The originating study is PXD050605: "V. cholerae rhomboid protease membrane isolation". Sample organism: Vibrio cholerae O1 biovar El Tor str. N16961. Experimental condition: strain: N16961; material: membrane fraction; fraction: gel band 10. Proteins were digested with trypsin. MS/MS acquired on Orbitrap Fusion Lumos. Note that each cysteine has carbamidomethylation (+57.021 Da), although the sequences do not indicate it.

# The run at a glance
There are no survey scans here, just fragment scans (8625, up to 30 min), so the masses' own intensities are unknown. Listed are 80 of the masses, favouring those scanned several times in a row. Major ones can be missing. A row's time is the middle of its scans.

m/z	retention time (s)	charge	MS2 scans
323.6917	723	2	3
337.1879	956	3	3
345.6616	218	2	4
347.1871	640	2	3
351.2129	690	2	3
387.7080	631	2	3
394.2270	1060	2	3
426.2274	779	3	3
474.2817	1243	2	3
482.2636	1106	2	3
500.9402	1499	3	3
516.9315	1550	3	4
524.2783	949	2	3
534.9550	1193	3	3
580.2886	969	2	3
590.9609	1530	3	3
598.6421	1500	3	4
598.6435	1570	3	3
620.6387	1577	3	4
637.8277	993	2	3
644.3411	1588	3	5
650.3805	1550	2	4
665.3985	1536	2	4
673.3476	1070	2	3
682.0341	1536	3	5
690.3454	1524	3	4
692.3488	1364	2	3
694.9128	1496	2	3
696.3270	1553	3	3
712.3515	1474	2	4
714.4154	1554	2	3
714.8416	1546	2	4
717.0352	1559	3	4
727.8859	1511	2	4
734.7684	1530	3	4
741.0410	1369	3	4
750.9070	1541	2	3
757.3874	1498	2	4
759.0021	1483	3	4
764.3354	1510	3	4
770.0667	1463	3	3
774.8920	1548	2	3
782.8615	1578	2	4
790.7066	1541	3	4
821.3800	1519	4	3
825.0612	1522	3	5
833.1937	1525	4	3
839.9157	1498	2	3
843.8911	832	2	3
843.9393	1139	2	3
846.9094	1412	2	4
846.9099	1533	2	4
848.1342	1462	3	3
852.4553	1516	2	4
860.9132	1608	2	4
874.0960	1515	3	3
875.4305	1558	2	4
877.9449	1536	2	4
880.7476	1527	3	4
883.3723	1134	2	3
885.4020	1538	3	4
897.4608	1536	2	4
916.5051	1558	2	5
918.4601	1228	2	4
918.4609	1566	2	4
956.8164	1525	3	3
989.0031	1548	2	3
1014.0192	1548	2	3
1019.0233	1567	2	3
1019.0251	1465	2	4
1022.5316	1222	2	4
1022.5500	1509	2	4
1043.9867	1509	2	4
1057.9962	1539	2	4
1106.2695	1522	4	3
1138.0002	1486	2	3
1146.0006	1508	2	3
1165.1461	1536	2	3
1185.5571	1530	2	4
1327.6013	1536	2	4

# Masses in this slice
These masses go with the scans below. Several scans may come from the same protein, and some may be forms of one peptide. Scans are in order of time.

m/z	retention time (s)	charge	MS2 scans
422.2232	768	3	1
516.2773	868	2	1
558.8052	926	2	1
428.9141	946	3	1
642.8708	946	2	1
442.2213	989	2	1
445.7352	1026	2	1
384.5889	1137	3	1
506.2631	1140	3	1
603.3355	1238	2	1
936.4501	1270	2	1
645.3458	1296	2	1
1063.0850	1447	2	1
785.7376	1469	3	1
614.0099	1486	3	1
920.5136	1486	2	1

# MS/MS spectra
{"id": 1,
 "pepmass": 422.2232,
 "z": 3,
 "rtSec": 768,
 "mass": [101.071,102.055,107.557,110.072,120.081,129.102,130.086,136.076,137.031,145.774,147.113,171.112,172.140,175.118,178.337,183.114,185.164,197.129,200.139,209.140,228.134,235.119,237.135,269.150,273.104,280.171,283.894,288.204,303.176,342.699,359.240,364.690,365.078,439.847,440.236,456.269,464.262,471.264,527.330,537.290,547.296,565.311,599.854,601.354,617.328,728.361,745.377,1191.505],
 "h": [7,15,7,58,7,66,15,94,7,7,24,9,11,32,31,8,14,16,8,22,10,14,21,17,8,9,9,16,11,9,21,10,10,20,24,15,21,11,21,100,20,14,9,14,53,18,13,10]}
First choice: HVLNTYPHQR
Match confidence: 99%
Other candidates: none
Protein: phosphoenolpyruvate--protein phosphotransferase (VC_0672, Q9KU52)
Ion assignments:
101.07 → imm Q
110.07 → imm H
136.08 → imm Y
175.12 → y1
200.14 → internal LN-CO
209.14 → a2
228.13 → internal LN
235.12 → internal PH
237.14 → b2
269.15 → y4(2+)
303.18 → y2
364.69 → b6(2+)
440.24 → y3
464.26 → b4
537.29 → y4
547.30 → b5-H2O
565.31 → b5

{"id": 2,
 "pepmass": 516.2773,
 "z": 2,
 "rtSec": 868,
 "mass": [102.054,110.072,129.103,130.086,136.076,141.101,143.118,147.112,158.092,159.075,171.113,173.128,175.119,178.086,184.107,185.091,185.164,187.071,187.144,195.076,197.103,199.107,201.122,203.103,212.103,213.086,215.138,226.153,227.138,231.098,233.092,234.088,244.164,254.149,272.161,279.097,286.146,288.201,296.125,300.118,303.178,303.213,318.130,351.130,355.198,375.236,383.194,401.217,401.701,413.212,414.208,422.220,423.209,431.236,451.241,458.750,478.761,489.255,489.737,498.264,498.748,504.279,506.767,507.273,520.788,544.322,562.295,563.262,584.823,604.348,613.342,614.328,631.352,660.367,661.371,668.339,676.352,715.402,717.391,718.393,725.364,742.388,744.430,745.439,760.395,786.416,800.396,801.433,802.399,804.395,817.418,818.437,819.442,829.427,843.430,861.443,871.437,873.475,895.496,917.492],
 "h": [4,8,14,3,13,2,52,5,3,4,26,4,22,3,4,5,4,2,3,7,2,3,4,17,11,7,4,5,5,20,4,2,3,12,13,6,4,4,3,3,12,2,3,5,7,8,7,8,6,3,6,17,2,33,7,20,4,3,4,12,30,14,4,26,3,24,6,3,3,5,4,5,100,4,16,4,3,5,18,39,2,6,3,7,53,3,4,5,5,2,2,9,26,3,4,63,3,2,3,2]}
First choice: GLTESIQQR
Match confidence: 99%
Other candidates: none
Protein: Transport ATP-binding protein CydD (VC_1181, Q9KSS5)
Ion assignments:
102.05 → imm E
143.12 → a2
158.09 → y1-NH3
171.11 → b2
173.13 → internal SI-CO
175.12 → y1
187.14 → internal LT-CO
201.12 → internal SI
203.10 → internal TE-CO
213.09 → internal TE-H2O
215.14 → internal LT
231.10 → internal TE
244.16 → a3
254.15 → b3-H2O
272.16 → b3
300.12 → internal TES-H2O
303.18 → y2
318.13 → internal TES
383.19 → b4-H2O
414.21 → y3-NH3
422.22 → y7-H2O(2+)
431.24 → y3
478.76 → y8-H2O(2+)
507.27 → parent-H2O(2+)
544.32 → y4
613.34 → y5-H2O
614.33 → y5-NH3
631.35 → y5
742.39 → y6-H2O
760.40 → y6
843.43 → y7-H2O
861.44 → y7
Probable second peptide in the scan: NPTGGVESLR (2+), giving b2 212.10, y2 288.20, y3 375.24, y4 504.28, y6 660.37, y7 717.39, y8 818.44

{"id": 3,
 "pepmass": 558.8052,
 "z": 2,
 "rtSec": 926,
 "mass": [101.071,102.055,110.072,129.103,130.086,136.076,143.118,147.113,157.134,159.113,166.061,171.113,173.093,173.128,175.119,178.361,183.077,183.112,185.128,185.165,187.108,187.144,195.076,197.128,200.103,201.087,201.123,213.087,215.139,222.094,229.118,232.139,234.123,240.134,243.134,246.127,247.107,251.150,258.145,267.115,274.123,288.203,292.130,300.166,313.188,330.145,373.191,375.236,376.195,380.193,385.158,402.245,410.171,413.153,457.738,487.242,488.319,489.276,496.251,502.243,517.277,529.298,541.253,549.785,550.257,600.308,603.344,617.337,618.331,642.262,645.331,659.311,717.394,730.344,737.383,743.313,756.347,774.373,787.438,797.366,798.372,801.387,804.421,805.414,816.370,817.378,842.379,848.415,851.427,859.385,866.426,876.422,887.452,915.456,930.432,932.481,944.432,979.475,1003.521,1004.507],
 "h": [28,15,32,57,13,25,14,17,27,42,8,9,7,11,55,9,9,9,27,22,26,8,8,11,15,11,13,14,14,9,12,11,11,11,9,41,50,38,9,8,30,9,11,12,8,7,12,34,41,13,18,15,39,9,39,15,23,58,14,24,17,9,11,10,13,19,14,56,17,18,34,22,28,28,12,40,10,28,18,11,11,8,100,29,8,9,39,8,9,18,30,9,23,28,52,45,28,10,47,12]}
First choice: IAQSNDISLR
Match confidence: 99%
Other candidates: none
Protein: Methyl-accepting chemotaxis protein (VC_A0663, Q9KLS8)
Ion assignments:
101.07 → imm Q
157.13 → a2
175.12 → y1
185.13 → b2
288.20 → y2
313.19 → b3
375.24 → y3
457.74 → y8-H2O(2+)
488.32 → y4
496.25 → b5-H2O
603.34 → y5
717.39 → y6
804.42 → y7
915.46 → y8-NH3
932.48 → y8
1003.52 → y9

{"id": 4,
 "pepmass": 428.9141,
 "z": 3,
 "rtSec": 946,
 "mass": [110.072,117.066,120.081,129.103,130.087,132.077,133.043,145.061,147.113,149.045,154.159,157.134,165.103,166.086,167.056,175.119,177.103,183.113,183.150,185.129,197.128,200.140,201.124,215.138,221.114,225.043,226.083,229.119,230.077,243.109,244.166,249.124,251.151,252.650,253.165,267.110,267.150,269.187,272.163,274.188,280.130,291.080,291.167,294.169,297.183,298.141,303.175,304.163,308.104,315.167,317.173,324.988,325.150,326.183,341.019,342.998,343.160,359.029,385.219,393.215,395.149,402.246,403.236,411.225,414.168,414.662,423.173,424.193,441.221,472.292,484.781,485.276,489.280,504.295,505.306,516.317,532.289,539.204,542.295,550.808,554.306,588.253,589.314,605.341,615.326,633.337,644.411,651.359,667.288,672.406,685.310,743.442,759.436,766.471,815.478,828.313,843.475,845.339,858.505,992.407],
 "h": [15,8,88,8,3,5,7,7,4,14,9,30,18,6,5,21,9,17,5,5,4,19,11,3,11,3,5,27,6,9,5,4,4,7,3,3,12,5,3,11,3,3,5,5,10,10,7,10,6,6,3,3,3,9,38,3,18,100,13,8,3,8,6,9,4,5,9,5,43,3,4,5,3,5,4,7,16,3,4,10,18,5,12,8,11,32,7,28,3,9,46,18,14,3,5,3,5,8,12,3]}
First choice: AINQVDKLEVR
Match confidence: 90%
Other candidates: none
Protein: Methyl-accepting chemotaxis protein (VC_A0663, Q9KLS8)
Ion assignments:
157.13 → a2
175.12 → y1
185.13 → b2
274.19 → y2
385.22 → b7(2+)
403.24 → y3
484.78 → y8-H2O(2+)
485.28 → y8-NH3(2+)
516.32 → y4
542.30 → y9-NH3(2+)
550.81 → y9(2+)
644.41 → y5
759.44 → y6
858.51 → y7
Probable second peptide in the scan: SGFFCPCHGSK (3+), giving b2 145.06, y1 147.11, y3 291.17, y5 588.25, y6 685.31, y7 845.34, y8 992.41

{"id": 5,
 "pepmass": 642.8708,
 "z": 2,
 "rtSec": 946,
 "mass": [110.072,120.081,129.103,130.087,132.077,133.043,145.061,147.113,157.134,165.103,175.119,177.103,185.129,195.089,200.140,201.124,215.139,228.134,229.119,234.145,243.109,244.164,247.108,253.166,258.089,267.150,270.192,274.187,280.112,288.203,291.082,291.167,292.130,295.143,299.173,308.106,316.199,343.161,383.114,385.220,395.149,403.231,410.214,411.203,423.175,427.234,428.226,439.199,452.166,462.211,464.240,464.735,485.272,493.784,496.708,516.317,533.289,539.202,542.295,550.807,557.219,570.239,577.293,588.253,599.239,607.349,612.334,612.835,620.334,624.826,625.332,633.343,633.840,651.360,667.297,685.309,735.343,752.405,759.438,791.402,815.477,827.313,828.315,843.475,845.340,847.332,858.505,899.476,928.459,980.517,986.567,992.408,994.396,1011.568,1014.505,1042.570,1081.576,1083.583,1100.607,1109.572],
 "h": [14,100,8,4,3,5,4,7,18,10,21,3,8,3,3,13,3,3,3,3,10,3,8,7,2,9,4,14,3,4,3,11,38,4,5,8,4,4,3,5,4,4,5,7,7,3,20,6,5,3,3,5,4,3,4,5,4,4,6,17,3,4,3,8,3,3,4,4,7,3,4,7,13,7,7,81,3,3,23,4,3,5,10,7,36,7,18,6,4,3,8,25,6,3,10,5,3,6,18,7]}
The same neutral mass as scan 4, at another charge and at about the same time. Recurring here: that scan's b2, y1, y2, y3, y4, y6, y7 and y9(2+).
First choice: AINQVDKLEVR
Match confidence: 90%
Other candidates: none
Protein: Methyl-accepting chemotaxis protein (VC_A0663, Q9KLS8)
Ion assignments:
157.13 → a2
175.12 → y1
185.13 → b2
274.19 → y2
299.17 → b3
343.16 → internal QVD
385.22 → y3-H2O
403.23 → y3
427.23 → b4
485.27 → y8-NH3(2+)
493.78 → y8(2+)
516.32 → y4
542.30 → y9-NH3(2+)
550.81 → y9(2+)
607.35 → y10(2+)
759.44 → y6
858.51 → y7
986.57 → y8
1083.58 → y9-NH3
1100.61 → y9
Probable second peptide in the scan: SGFFCPCHGSK (2+), giving b2 145.06, y1 147.11, y2 234.15, y3 291.17, b3 292.13, y4 428.23, b4 439.20, y5 588.25, y6 685.31, y7 845.34, y8 992.41

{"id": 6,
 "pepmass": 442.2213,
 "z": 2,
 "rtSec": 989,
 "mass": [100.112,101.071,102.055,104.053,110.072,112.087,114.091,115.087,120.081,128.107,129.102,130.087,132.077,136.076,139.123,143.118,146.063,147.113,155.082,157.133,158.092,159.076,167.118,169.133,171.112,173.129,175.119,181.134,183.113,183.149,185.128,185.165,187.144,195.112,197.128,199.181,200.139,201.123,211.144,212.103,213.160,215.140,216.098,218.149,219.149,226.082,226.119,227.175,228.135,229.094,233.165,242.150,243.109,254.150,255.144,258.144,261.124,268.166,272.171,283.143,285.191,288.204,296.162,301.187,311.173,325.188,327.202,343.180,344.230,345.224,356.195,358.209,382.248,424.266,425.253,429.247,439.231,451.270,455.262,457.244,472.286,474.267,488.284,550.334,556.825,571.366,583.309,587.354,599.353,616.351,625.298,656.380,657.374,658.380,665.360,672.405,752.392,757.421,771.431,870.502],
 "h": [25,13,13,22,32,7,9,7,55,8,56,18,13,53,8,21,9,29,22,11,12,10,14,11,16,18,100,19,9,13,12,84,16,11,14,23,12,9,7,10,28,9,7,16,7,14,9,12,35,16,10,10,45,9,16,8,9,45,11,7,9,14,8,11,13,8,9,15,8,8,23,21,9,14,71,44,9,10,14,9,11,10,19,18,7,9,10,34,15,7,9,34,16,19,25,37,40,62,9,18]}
First choice: MSDVYLR
Match confidence: 95%
Other candidates: none
Protein: phosphoenolpyruvate--protein phosphotransferase (VC_0672, Q9KU52)
Ion assignments:
104.05 → imm M
112.09 → imm R-NH3
136.08 → imm Y
158.09 → y1-NH3
175.12 → y1
288.20 → y2
451.27 → y3
550.33 → y4
665.36 → y5
752.39 → y6

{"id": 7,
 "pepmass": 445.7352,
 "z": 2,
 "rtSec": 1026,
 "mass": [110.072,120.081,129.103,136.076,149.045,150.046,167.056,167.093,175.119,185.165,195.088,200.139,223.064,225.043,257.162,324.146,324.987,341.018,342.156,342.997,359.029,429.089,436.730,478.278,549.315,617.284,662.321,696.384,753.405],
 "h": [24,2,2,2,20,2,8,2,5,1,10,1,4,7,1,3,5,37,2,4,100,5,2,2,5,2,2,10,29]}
First choice: HGFAGFVR
Match confidence: 99%
Other candidates: none
Protein: phosphoenolpyruvate--protein phosphotransferase (VC_0672, Q9KU52)
Ion assignments:
110.07 → imm H
120.08 → imm F
167.09 → a2
175.12 → y1
195.09 → b2
257.16 → y2-NH3
324.15 → b3-H2O
342.16 → b3
436.73 → parent-H2O(2+)
478.28 → y4
549.32 → y5
617.28 → b6
696.38 → y6
753.41 → y7

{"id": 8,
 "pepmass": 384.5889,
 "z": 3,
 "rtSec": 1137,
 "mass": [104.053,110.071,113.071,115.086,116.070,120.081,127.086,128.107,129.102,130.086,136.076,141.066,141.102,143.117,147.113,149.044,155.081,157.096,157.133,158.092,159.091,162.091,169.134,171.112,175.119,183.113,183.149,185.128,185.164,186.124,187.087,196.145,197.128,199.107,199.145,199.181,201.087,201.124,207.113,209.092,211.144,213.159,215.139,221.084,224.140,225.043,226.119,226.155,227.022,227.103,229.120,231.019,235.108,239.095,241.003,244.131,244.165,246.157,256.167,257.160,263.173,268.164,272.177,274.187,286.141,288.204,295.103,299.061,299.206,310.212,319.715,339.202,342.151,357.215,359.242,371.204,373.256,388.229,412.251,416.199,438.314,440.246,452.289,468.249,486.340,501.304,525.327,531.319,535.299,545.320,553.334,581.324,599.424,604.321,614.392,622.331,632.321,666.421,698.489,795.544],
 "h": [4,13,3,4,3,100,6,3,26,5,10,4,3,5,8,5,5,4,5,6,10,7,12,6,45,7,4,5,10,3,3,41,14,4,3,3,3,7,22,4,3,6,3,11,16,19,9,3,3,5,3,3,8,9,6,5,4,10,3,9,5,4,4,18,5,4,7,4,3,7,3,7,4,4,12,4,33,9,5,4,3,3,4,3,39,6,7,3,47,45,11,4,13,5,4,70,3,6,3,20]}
First choice: IDKPVILVVR
Match confidence: 99%
Other candidates: none
Protein: phosphoenolpyruvate--protein phosphotransferase (VC_0672, Q9KU52)
Ion assignments:
158.09 → y1-NH3
175.12 → y1
201.12 → a2
229.12 → b2
257.16 → y2-NH3
268.16 → b5-H2O(2+)
274.19 → y2
310.21 → internal PVI
339.20 → b3-H2O
357.22 → b3
373.26 → y3
486.34 → y4
553.33 → b5
599.42 → y5
666.42 → b6
698.49 → y6
795.54 → y7

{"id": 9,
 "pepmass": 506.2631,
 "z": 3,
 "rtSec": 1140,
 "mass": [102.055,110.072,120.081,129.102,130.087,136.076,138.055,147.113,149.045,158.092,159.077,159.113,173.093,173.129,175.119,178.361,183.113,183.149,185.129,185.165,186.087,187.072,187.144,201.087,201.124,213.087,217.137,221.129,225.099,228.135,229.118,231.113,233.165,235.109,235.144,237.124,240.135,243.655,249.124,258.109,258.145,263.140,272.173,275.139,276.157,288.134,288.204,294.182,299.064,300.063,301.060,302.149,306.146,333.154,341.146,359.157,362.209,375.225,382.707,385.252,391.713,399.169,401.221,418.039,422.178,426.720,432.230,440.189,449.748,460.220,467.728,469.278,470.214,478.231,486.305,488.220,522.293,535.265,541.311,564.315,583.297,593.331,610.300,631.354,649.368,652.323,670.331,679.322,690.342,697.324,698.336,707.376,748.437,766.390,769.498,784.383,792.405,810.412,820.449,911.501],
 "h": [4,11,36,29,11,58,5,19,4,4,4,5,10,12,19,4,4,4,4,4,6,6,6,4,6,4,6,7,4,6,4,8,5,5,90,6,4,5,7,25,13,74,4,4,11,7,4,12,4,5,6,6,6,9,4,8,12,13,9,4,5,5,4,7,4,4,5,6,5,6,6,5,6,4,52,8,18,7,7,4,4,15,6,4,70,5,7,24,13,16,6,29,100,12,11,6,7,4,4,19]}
First choice: SQHSIGSLNAFVEK
Match confidence: 99%
Other candidates: none
Protein: Methyl-accepting chemotaxis protein (VC_A0663, Q9KLS8)
Ion assignments:
102.06 → imm E
110.07 → imm H
120.08 → imm F
129.10 → y1-H2O
130.09 → y1-NH3
147.11 → y1
258.15 → y2-H2O
276.16 → y2
333.15 → internal NAF
375.23 → y3
422.18 → b4-H2O
440.19 → b4
522.29 → y4
535.27 → b5-H2O
593.33 → y5
610.30 → b6
679.32 → b7-H2O
690.34 → y6-NH3
697.32 → b7
707.38 → y6
792.41 → b8-H2O
810.41 → b8
820.45 → y7
Probable second peptide in the scan: VYVYPTLR (2+), giving y1 175.12, b2 263.14, y2 288.20, b3 362.21, y4 486.31, y5 649.37, y6 748.44, y7 911.50

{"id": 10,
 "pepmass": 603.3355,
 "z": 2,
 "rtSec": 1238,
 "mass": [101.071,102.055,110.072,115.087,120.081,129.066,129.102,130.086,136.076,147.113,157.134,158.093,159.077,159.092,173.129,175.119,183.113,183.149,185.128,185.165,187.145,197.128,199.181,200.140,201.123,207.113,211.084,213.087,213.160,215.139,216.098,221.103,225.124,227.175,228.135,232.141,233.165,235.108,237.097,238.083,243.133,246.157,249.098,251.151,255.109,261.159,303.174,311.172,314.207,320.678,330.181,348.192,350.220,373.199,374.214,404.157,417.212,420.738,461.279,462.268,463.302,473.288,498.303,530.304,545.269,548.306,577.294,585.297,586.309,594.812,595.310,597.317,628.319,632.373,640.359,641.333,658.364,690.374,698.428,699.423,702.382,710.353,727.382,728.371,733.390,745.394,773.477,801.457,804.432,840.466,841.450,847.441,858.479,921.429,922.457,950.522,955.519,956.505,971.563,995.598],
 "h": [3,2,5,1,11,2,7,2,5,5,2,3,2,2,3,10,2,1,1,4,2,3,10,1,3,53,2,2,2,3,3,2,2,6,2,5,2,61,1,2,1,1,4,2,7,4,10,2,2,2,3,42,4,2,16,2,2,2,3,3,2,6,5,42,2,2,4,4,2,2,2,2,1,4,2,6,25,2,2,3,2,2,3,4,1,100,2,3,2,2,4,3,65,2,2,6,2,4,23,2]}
First choice: SFLLSQGVAAGR
Match confidence: 99%
Other candidates: none
Protein: Lipoprotein, putative (VC_1195, Q9KSR1)
Ion assignments:
101.07 → imm Q
120.08 → imm F
129.07 → internal AG
158.09 → y1-NH3
173.13 → internal LS-CO
175.12 → y1
183.11 → internal LS-H2O
199.18 → internal LL-CO
201.12 → internal LS
207.11 → a2
216.10 → internal SQ
227.18 → internal LL
228.14 → internal GVA
232.14 → y2
233.17 → internal FL-CO
235.11 → b2
261.16 → internal FL
303.17 → y3
314.21 → internal LLS
330.18 → b3-H2O
348.19 → b3
373.20 → y8(2+)
374.21 → y4
420.74 → y9-H2O(2+)
461.28 → b4
473.29 → y5
530.30 → y6
548.31 → b5
641.33 → y7-NH3
658.36 → y7
727.38 → y8-H2O
728.37 → y8-NH3
733.39 → b7
745.39 → y8
840.47 → y9-H2O
841.45 → y9-NH3
858.48 → y9
971.56 → y10

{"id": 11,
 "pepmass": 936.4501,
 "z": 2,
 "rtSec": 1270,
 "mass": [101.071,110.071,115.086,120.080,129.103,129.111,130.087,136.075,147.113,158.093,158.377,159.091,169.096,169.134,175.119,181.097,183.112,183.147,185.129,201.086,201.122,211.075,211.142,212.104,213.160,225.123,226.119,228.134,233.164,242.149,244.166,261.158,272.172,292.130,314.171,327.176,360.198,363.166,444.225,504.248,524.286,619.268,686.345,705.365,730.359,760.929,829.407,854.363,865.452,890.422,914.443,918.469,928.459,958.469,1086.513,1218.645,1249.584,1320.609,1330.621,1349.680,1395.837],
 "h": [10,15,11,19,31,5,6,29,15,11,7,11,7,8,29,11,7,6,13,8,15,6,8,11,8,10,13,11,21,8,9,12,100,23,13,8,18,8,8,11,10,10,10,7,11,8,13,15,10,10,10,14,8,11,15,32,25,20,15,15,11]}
First choice: FIYQAYQEVSQQDPR
Match confidence: 99%
Other candidates: none
Protein: phosphoenolpyruvate--protein phosphotransferase (VC_0672, Q9KU52)
Ion assignments:
101.07 → imm Q
120.08 → imm F
136.08 → imm Y
158.09 → y1-NH3
175.12 → y1
233.16 → a2
261.16 → b2
272.17 → y2
363.17 → internal YQA
730.36 → y6
829.41 → y7
914.44 → b7
958.47 → y8
1086.51 → y9
1249.58 → y10
1320.61 → y11

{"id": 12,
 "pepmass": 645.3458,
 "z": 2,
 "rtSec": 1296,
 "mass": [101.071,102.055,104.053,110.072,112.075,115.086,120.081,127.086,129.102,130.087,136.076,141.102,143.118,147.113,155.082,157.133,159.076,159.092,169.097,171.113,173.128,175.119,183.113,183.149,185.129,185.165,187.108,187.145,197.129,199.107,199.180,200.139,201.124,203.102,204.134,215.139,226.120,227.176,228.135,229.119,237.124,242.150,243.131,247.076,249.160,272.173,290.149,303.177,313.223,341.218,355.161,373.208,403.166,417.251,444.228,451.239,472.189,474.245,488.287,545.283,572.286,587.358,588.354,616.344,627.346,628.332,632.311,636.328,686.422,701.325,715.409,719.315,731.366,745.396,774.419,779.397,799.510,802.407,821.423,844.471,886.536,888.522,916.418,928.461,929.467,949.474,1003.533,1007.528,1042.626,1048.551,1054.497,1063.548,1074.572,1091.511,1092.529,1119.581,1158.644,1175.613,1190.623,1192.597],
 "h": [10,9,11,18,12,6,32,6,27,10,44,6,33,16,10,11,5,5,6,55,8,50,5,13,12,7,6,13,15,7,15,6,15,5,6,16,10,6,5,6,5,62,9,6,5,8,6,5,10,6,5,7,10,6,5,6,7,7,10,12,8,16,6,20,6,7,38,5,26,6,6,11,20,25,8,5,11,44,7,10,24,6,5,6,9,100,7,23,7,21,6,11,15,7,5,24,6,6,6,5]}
First choice: VAAVFADNVLDR
Match confidence: 99%
Other candidates: none
Protein: Replication-associated recombination protein A (VC_1108, Q9KSZ8)
Ion assignments:
120.08 → imm F
143.12 → a2
171.11 → b2
175.12 → y1
242.15 → b3
290.15 → y2
313.22 → a4
341.22 → b4
488.29 → b5
616.34 → y5
731.37 → y6
802.41 → y7
949.47 → y8
1048.55 → y9
1119.58 → y10
1190.62 → y11

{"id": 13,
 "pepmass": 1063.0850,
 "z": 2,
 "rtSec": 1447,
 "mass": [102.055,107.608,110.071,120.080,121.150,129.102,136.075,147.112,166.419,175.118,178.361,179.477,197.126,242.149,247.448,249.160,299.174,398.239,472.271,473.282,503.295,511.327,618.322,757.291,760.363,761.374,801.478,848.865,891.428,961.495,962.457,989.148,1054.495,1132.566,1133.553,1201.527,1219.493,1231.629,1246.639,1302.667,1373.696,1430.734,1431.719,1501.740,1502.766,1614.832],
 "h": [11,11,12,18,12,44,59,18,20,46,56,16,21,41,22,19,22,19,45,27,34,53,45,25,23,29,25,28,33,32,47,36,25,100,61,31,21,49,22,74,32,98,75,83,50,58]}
First choice: GALLGVLAGAAVGLATGDDAKER
Match confidence: 99%
Other candidates: none
Protein: Lipoprotein, putative (VC_1195, Q9KSR1)
Ion assignments:
102.06 → imm E
175.12 → y1
242.15 → b3
299.17 → internal GAAV
503.30 → y4
511.33 → b6
618.32 → y5
891.43 → y8
962.46 → y9
1132.57 → y11
1231.63 → y12
1302.67 → y13
1373.70 → y14
1430.73 → y15
1501.74 → y16
1614.83 → y17

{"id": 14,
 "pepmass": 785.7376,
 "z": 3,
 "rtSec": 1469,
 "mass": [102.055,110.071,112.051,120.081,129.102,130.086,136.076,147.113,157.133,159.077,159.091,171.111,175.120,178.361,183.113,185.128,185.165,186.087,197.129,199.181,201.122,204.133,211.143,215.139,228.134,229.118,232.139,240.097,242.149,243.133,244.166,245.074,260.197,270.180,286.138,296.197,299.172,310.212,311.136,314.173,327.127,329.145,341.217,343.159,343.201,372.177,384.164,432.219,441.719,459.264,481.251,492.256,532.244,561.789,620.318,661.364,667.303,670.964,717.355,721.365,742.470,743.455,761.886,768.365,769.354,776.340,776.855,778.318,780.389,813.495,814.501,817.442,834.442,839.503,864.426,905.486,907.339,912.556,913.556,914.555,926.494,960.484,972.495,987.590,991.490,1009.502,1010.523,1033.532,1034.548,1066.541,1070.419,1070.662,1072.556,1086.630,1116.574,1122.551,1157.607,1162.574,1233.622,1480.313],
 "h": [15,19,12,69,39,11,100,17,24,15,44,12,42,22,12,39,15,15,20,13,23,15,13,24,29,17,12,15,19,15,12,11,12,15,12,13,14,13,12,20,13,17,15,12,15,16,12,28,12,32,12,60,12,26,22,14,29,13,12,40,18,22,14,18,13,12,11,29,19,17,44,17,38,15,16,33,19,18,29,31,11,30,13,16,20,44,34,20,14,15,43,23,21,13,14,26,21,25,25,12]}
First choice: HSELAELTQLAEQALTQPYGR
Match confidence: 99%
Other candidates: none
Protein: phosphoenolpyruvate--protein phosphotransferase (VC_0672, Q9KU52)
Ion assignments:
102.06 → imm E
110.07 → imm H
136.08 → imm Y
175.12 → y1
232.14 → y2
311.14 → internal AEQ-H2O
314.17 → internal ELA
329.15 → internal AEQ
432.22 → b8-H2O(2+)
492.26 → y4
561.79 → b10(2+)
620.32 → y5
667.30 → b6
717.36 → b13-NH3(2+)
721.37 → y6
780.39 → b7
834.44 → y7
905.49 → y8
972.50 → b18-NH3(2+)
991.49 → b9-H2O
1009.50 → b9
1033.53 → y9
1162.57 → y10
1233.62 → y11

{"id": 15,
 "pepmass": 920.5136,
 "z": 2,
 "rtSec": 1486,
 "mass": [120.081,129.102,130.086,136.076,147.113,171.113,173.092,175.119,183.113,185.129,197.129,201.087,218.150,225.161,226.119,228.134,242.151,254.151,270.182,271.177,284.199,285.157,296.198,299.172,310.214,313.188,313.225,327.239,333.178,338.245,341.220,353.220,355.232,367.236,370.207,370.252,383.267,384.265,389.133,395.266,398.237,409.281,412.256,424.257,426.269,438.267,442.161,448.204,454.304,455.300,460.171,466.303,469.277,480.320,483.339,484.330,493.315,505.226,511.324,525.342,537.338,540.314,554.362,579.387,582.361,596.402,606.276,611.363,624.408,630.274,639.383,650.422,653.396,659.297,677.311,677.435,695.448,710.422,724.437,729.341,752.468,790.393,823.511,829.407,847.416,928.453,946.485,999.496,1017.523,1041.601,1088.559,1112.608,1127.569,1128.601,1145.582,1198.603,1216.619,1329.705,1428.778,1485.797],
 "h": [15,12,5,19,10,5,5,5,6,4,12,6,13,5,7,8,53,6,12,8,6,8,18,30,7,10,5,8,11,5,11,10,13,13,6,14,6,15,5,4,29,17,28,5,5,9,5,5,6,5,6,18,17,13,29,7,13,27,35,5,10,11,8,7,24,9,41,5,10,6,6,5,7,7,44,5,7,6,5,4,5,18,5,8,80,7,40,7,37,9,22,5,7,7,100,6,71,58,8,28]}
Compared with scan 13, the neutral mass is about 285.14 Da lighter. The peaks in common include scan 13's b3 and b6. Moved by the same mass: that scan's y4 to 218.15 (y2 here), y5 to 333.18 (y3 here), y8 to 606.28 (y6 here), y9 to 677.31 (y7 here), y11 to 847.42 (y9 here).
First choice: GALLGVLAGAAVGLATGDDAK
Match confidence: 99%
Other candidates: none
Protein: Lipoprotein, putative (VC_1195, Q9KSR1)
Ion assignments:
129.10 → y1-H2O
130.09 → y1-NH3
147.11 → y1
171.11 → internal LG
173.09 → internal AT
185.13 → internal AL
218.15 → y2
228.13 → internal AVG
242.15 → b3
270.18 → internal LGV
284.20 → internal LLG
299.17 → internal GAAV
313.19 → internal LAGA
327.24 → a4
333.18 → y3
341.22 → internal GVLA
355.23 → b4
383.27 → internal LLGV
389.13 → internal TGDD
412.26 → b5
448.20 → y4
493.32 → b6-H2O
505.23 → y5
511.32 → b6
606.28 → y6
624.41 → b7
659.30 → y7-H2O
677.31 → y7
677.44 → b8-H2O
695.45 → b8
752.47 → b9
790.39 → y8
823.51 → b10
829.41 → y9-H2O
847.42 → y9
946.49 → y10
1017.52 → y11
1088.56 → y12
1127.57 → y13-H2O
1145.58 → y13
1198.60 → y14-H2O
1216.62 → y14
1329.71 → y15
1428.78 → y16
1485.80 → y17

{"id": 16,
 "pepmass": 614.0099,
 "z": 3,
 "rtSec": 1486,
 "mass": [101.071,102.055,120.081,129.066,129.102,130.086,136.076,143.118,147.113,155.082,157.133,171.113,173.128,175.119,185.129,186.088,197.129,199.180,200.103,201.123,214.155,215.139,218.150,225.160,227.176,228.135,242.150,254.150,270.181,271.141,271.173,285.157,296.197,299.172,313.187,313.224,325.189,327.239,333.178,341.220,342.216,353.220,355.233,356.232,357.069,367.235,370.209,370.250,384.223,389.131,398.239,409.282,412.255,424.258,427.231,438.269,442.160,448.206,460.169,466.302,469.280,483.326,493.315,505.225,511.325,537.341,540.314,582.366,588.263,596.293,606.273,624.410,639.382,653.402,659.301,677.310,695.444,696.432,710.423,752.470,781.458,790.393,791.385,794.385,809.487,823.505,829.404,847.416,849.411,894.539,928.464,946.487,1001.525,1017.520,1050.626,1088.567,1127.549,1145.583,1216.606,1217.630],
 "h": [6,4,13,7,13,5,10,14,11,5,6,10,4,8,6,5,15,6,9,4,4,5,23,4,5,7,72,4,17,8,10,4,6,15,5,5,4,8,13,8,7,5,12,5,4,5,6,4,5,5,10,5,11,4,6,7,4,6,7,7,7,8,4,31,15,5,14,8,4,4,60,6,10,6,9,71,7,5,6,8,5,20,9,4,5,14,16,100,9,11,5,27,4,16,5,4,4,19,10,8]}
The same neutral mass as scan 15, in a different charge state and at about the same time. Shared peaks include scan 15's y7, y8, y9, y10, y11, y12, y13 and y14.
First choice: GALLGVLAGAAVGLATGDDAK
Match confidence: 99%
Other candidates: none
Protein: Lipoprotein, putative (VC_1195, Q9KSR1)
Ion assignments:
101.07 → a2
129.07 → b2
129.10 → y1-H2O
130.09 → y1-NH3
143.12 → internal LG-CO
147.11 → y1
157.13 → internal AL-CO
171.11 → internal LG
185.13 → internal AL
199.18 → internal LL-CO
200.10 → internal AGA
201.12 → y2-NH3
214.16 → a3
218.15 → y2
227.18 → internal LL
228.14 → internal AVG
242.15 → b3
270.18 → internal LGV
271.14 → internal AGAA
299.17 → internal GAAV
313.19 → internal LAGA
327.24 → a4
333.18 → y3
341.22 → internal GVLA
355.23 → b4
389.13 → internal TGDD
412.26 → b5
448.21 → y4
483.33 → a6
493.32 → b6-H2O
505.23 → y5
511.33 → b6
588.26 → y6-H2O
606.27 → y6
624.41 → b7
659.30 → y7-H2O
677.31 → y7
695.44 → b8
752.47 → b9
790.39 → y8
823.51 → b10
829.40 → y9-H2O
847.42 → y9
894.54 → b11
928.46 → y10-H2O
946.49 → y10
1017.52 → y11
1050.63 → b13
1088.57 → y12
1145.58 → y13
1216.61 → y14

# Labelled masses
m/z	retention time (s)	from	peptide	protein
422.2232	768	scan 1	HVLNTYPHQR	phosphoenolpyruvate--protein phosphotransferase (Q9KU52)
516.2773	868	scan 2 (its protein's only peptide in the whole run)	GLTESIQQR	Transport ATP-binding protein CydD (Q9KSS5) (rests on one peptide)
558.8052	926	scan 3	IAQSNDISLR	Methyl-accepting chemotaxis protein (Q9KLS8)
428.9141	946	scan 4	AINQVDKLEVR	Methyl-accepting chemotaxis protein (Q9KLS8)
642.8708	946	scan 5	AINQVDKLEVR	Methyl-accepting chemotaxis protein (Q9KLS8)
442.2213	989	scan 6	MSDVYLR	phosphoenolpyruvate--protein phosphotransferase (Q9KU52)
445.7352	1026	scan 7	HGFAGFVR	phosphoenolpyruvate--protein phosphotransferase (Q9KU52)
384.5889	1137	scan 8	IDKPVILVVR	phosphoenolpyruvate--protein phosphotransferase (Q9KU52)
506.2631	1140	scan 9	SQHSIGSLNAFVEK	Methyl-accepting chemotaxis protein (Q9KLS8)
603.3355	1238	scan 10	SFLLSQGVAAGR	Lipoprotein, putative (Q9KSR1)
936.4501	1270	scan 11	FIYQAYQEVSQQDPR	phosphoenolpyruvate--protein phosphotransferase (Q9KU52)
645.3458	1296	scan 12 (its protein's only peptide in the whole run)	VAAVFADNVLDR	Replication-associated recombination protein A (Q9KSZ8) (rests on one peptide)
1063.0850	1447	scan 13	GALLGVLAGAAVGLATGDDAKER	Lipoprotein, putative (Q9KSR1)
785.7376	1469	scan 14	HSELAELTQLAEQALTQPYGR	phosphoenolpyruvate--protein phosphotransferase (Q9KU52)
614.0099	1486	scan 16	GALLGVLAGAAVGLATGDDAK	Lipoprotein, putative (Q9KSR1)
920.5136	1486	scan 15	GALLGVLAGAAVGLATGDDAK	Lipoprotein, putative (Q9KSR1)

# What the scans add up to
- Scans 1, 6, 7, 8, 11 and 14: 6 peptides of phosphoenolpyruvate--protein phosphotransferase (VC_0672, Q9KU52). These scans cover residues 286-292, 319-328, 485-494, 571-585, 704-724 and 737-744 of its 748 residues.
- Scans 3, 4, 5 and 9: 3 peptides of Methyl-accepting chemotaxis protein (VC_A0663, Q9KLS8). These scans cover residues 38-48, 270-279 and 400-413 of its 587 residues.
- Scans 10, 13, 15 and 16: 3 peptides of Lipoprotein, putative (VC_1195, Q9KSR1). These scans cover residues 39-61 and 177-188 of its 223 residues.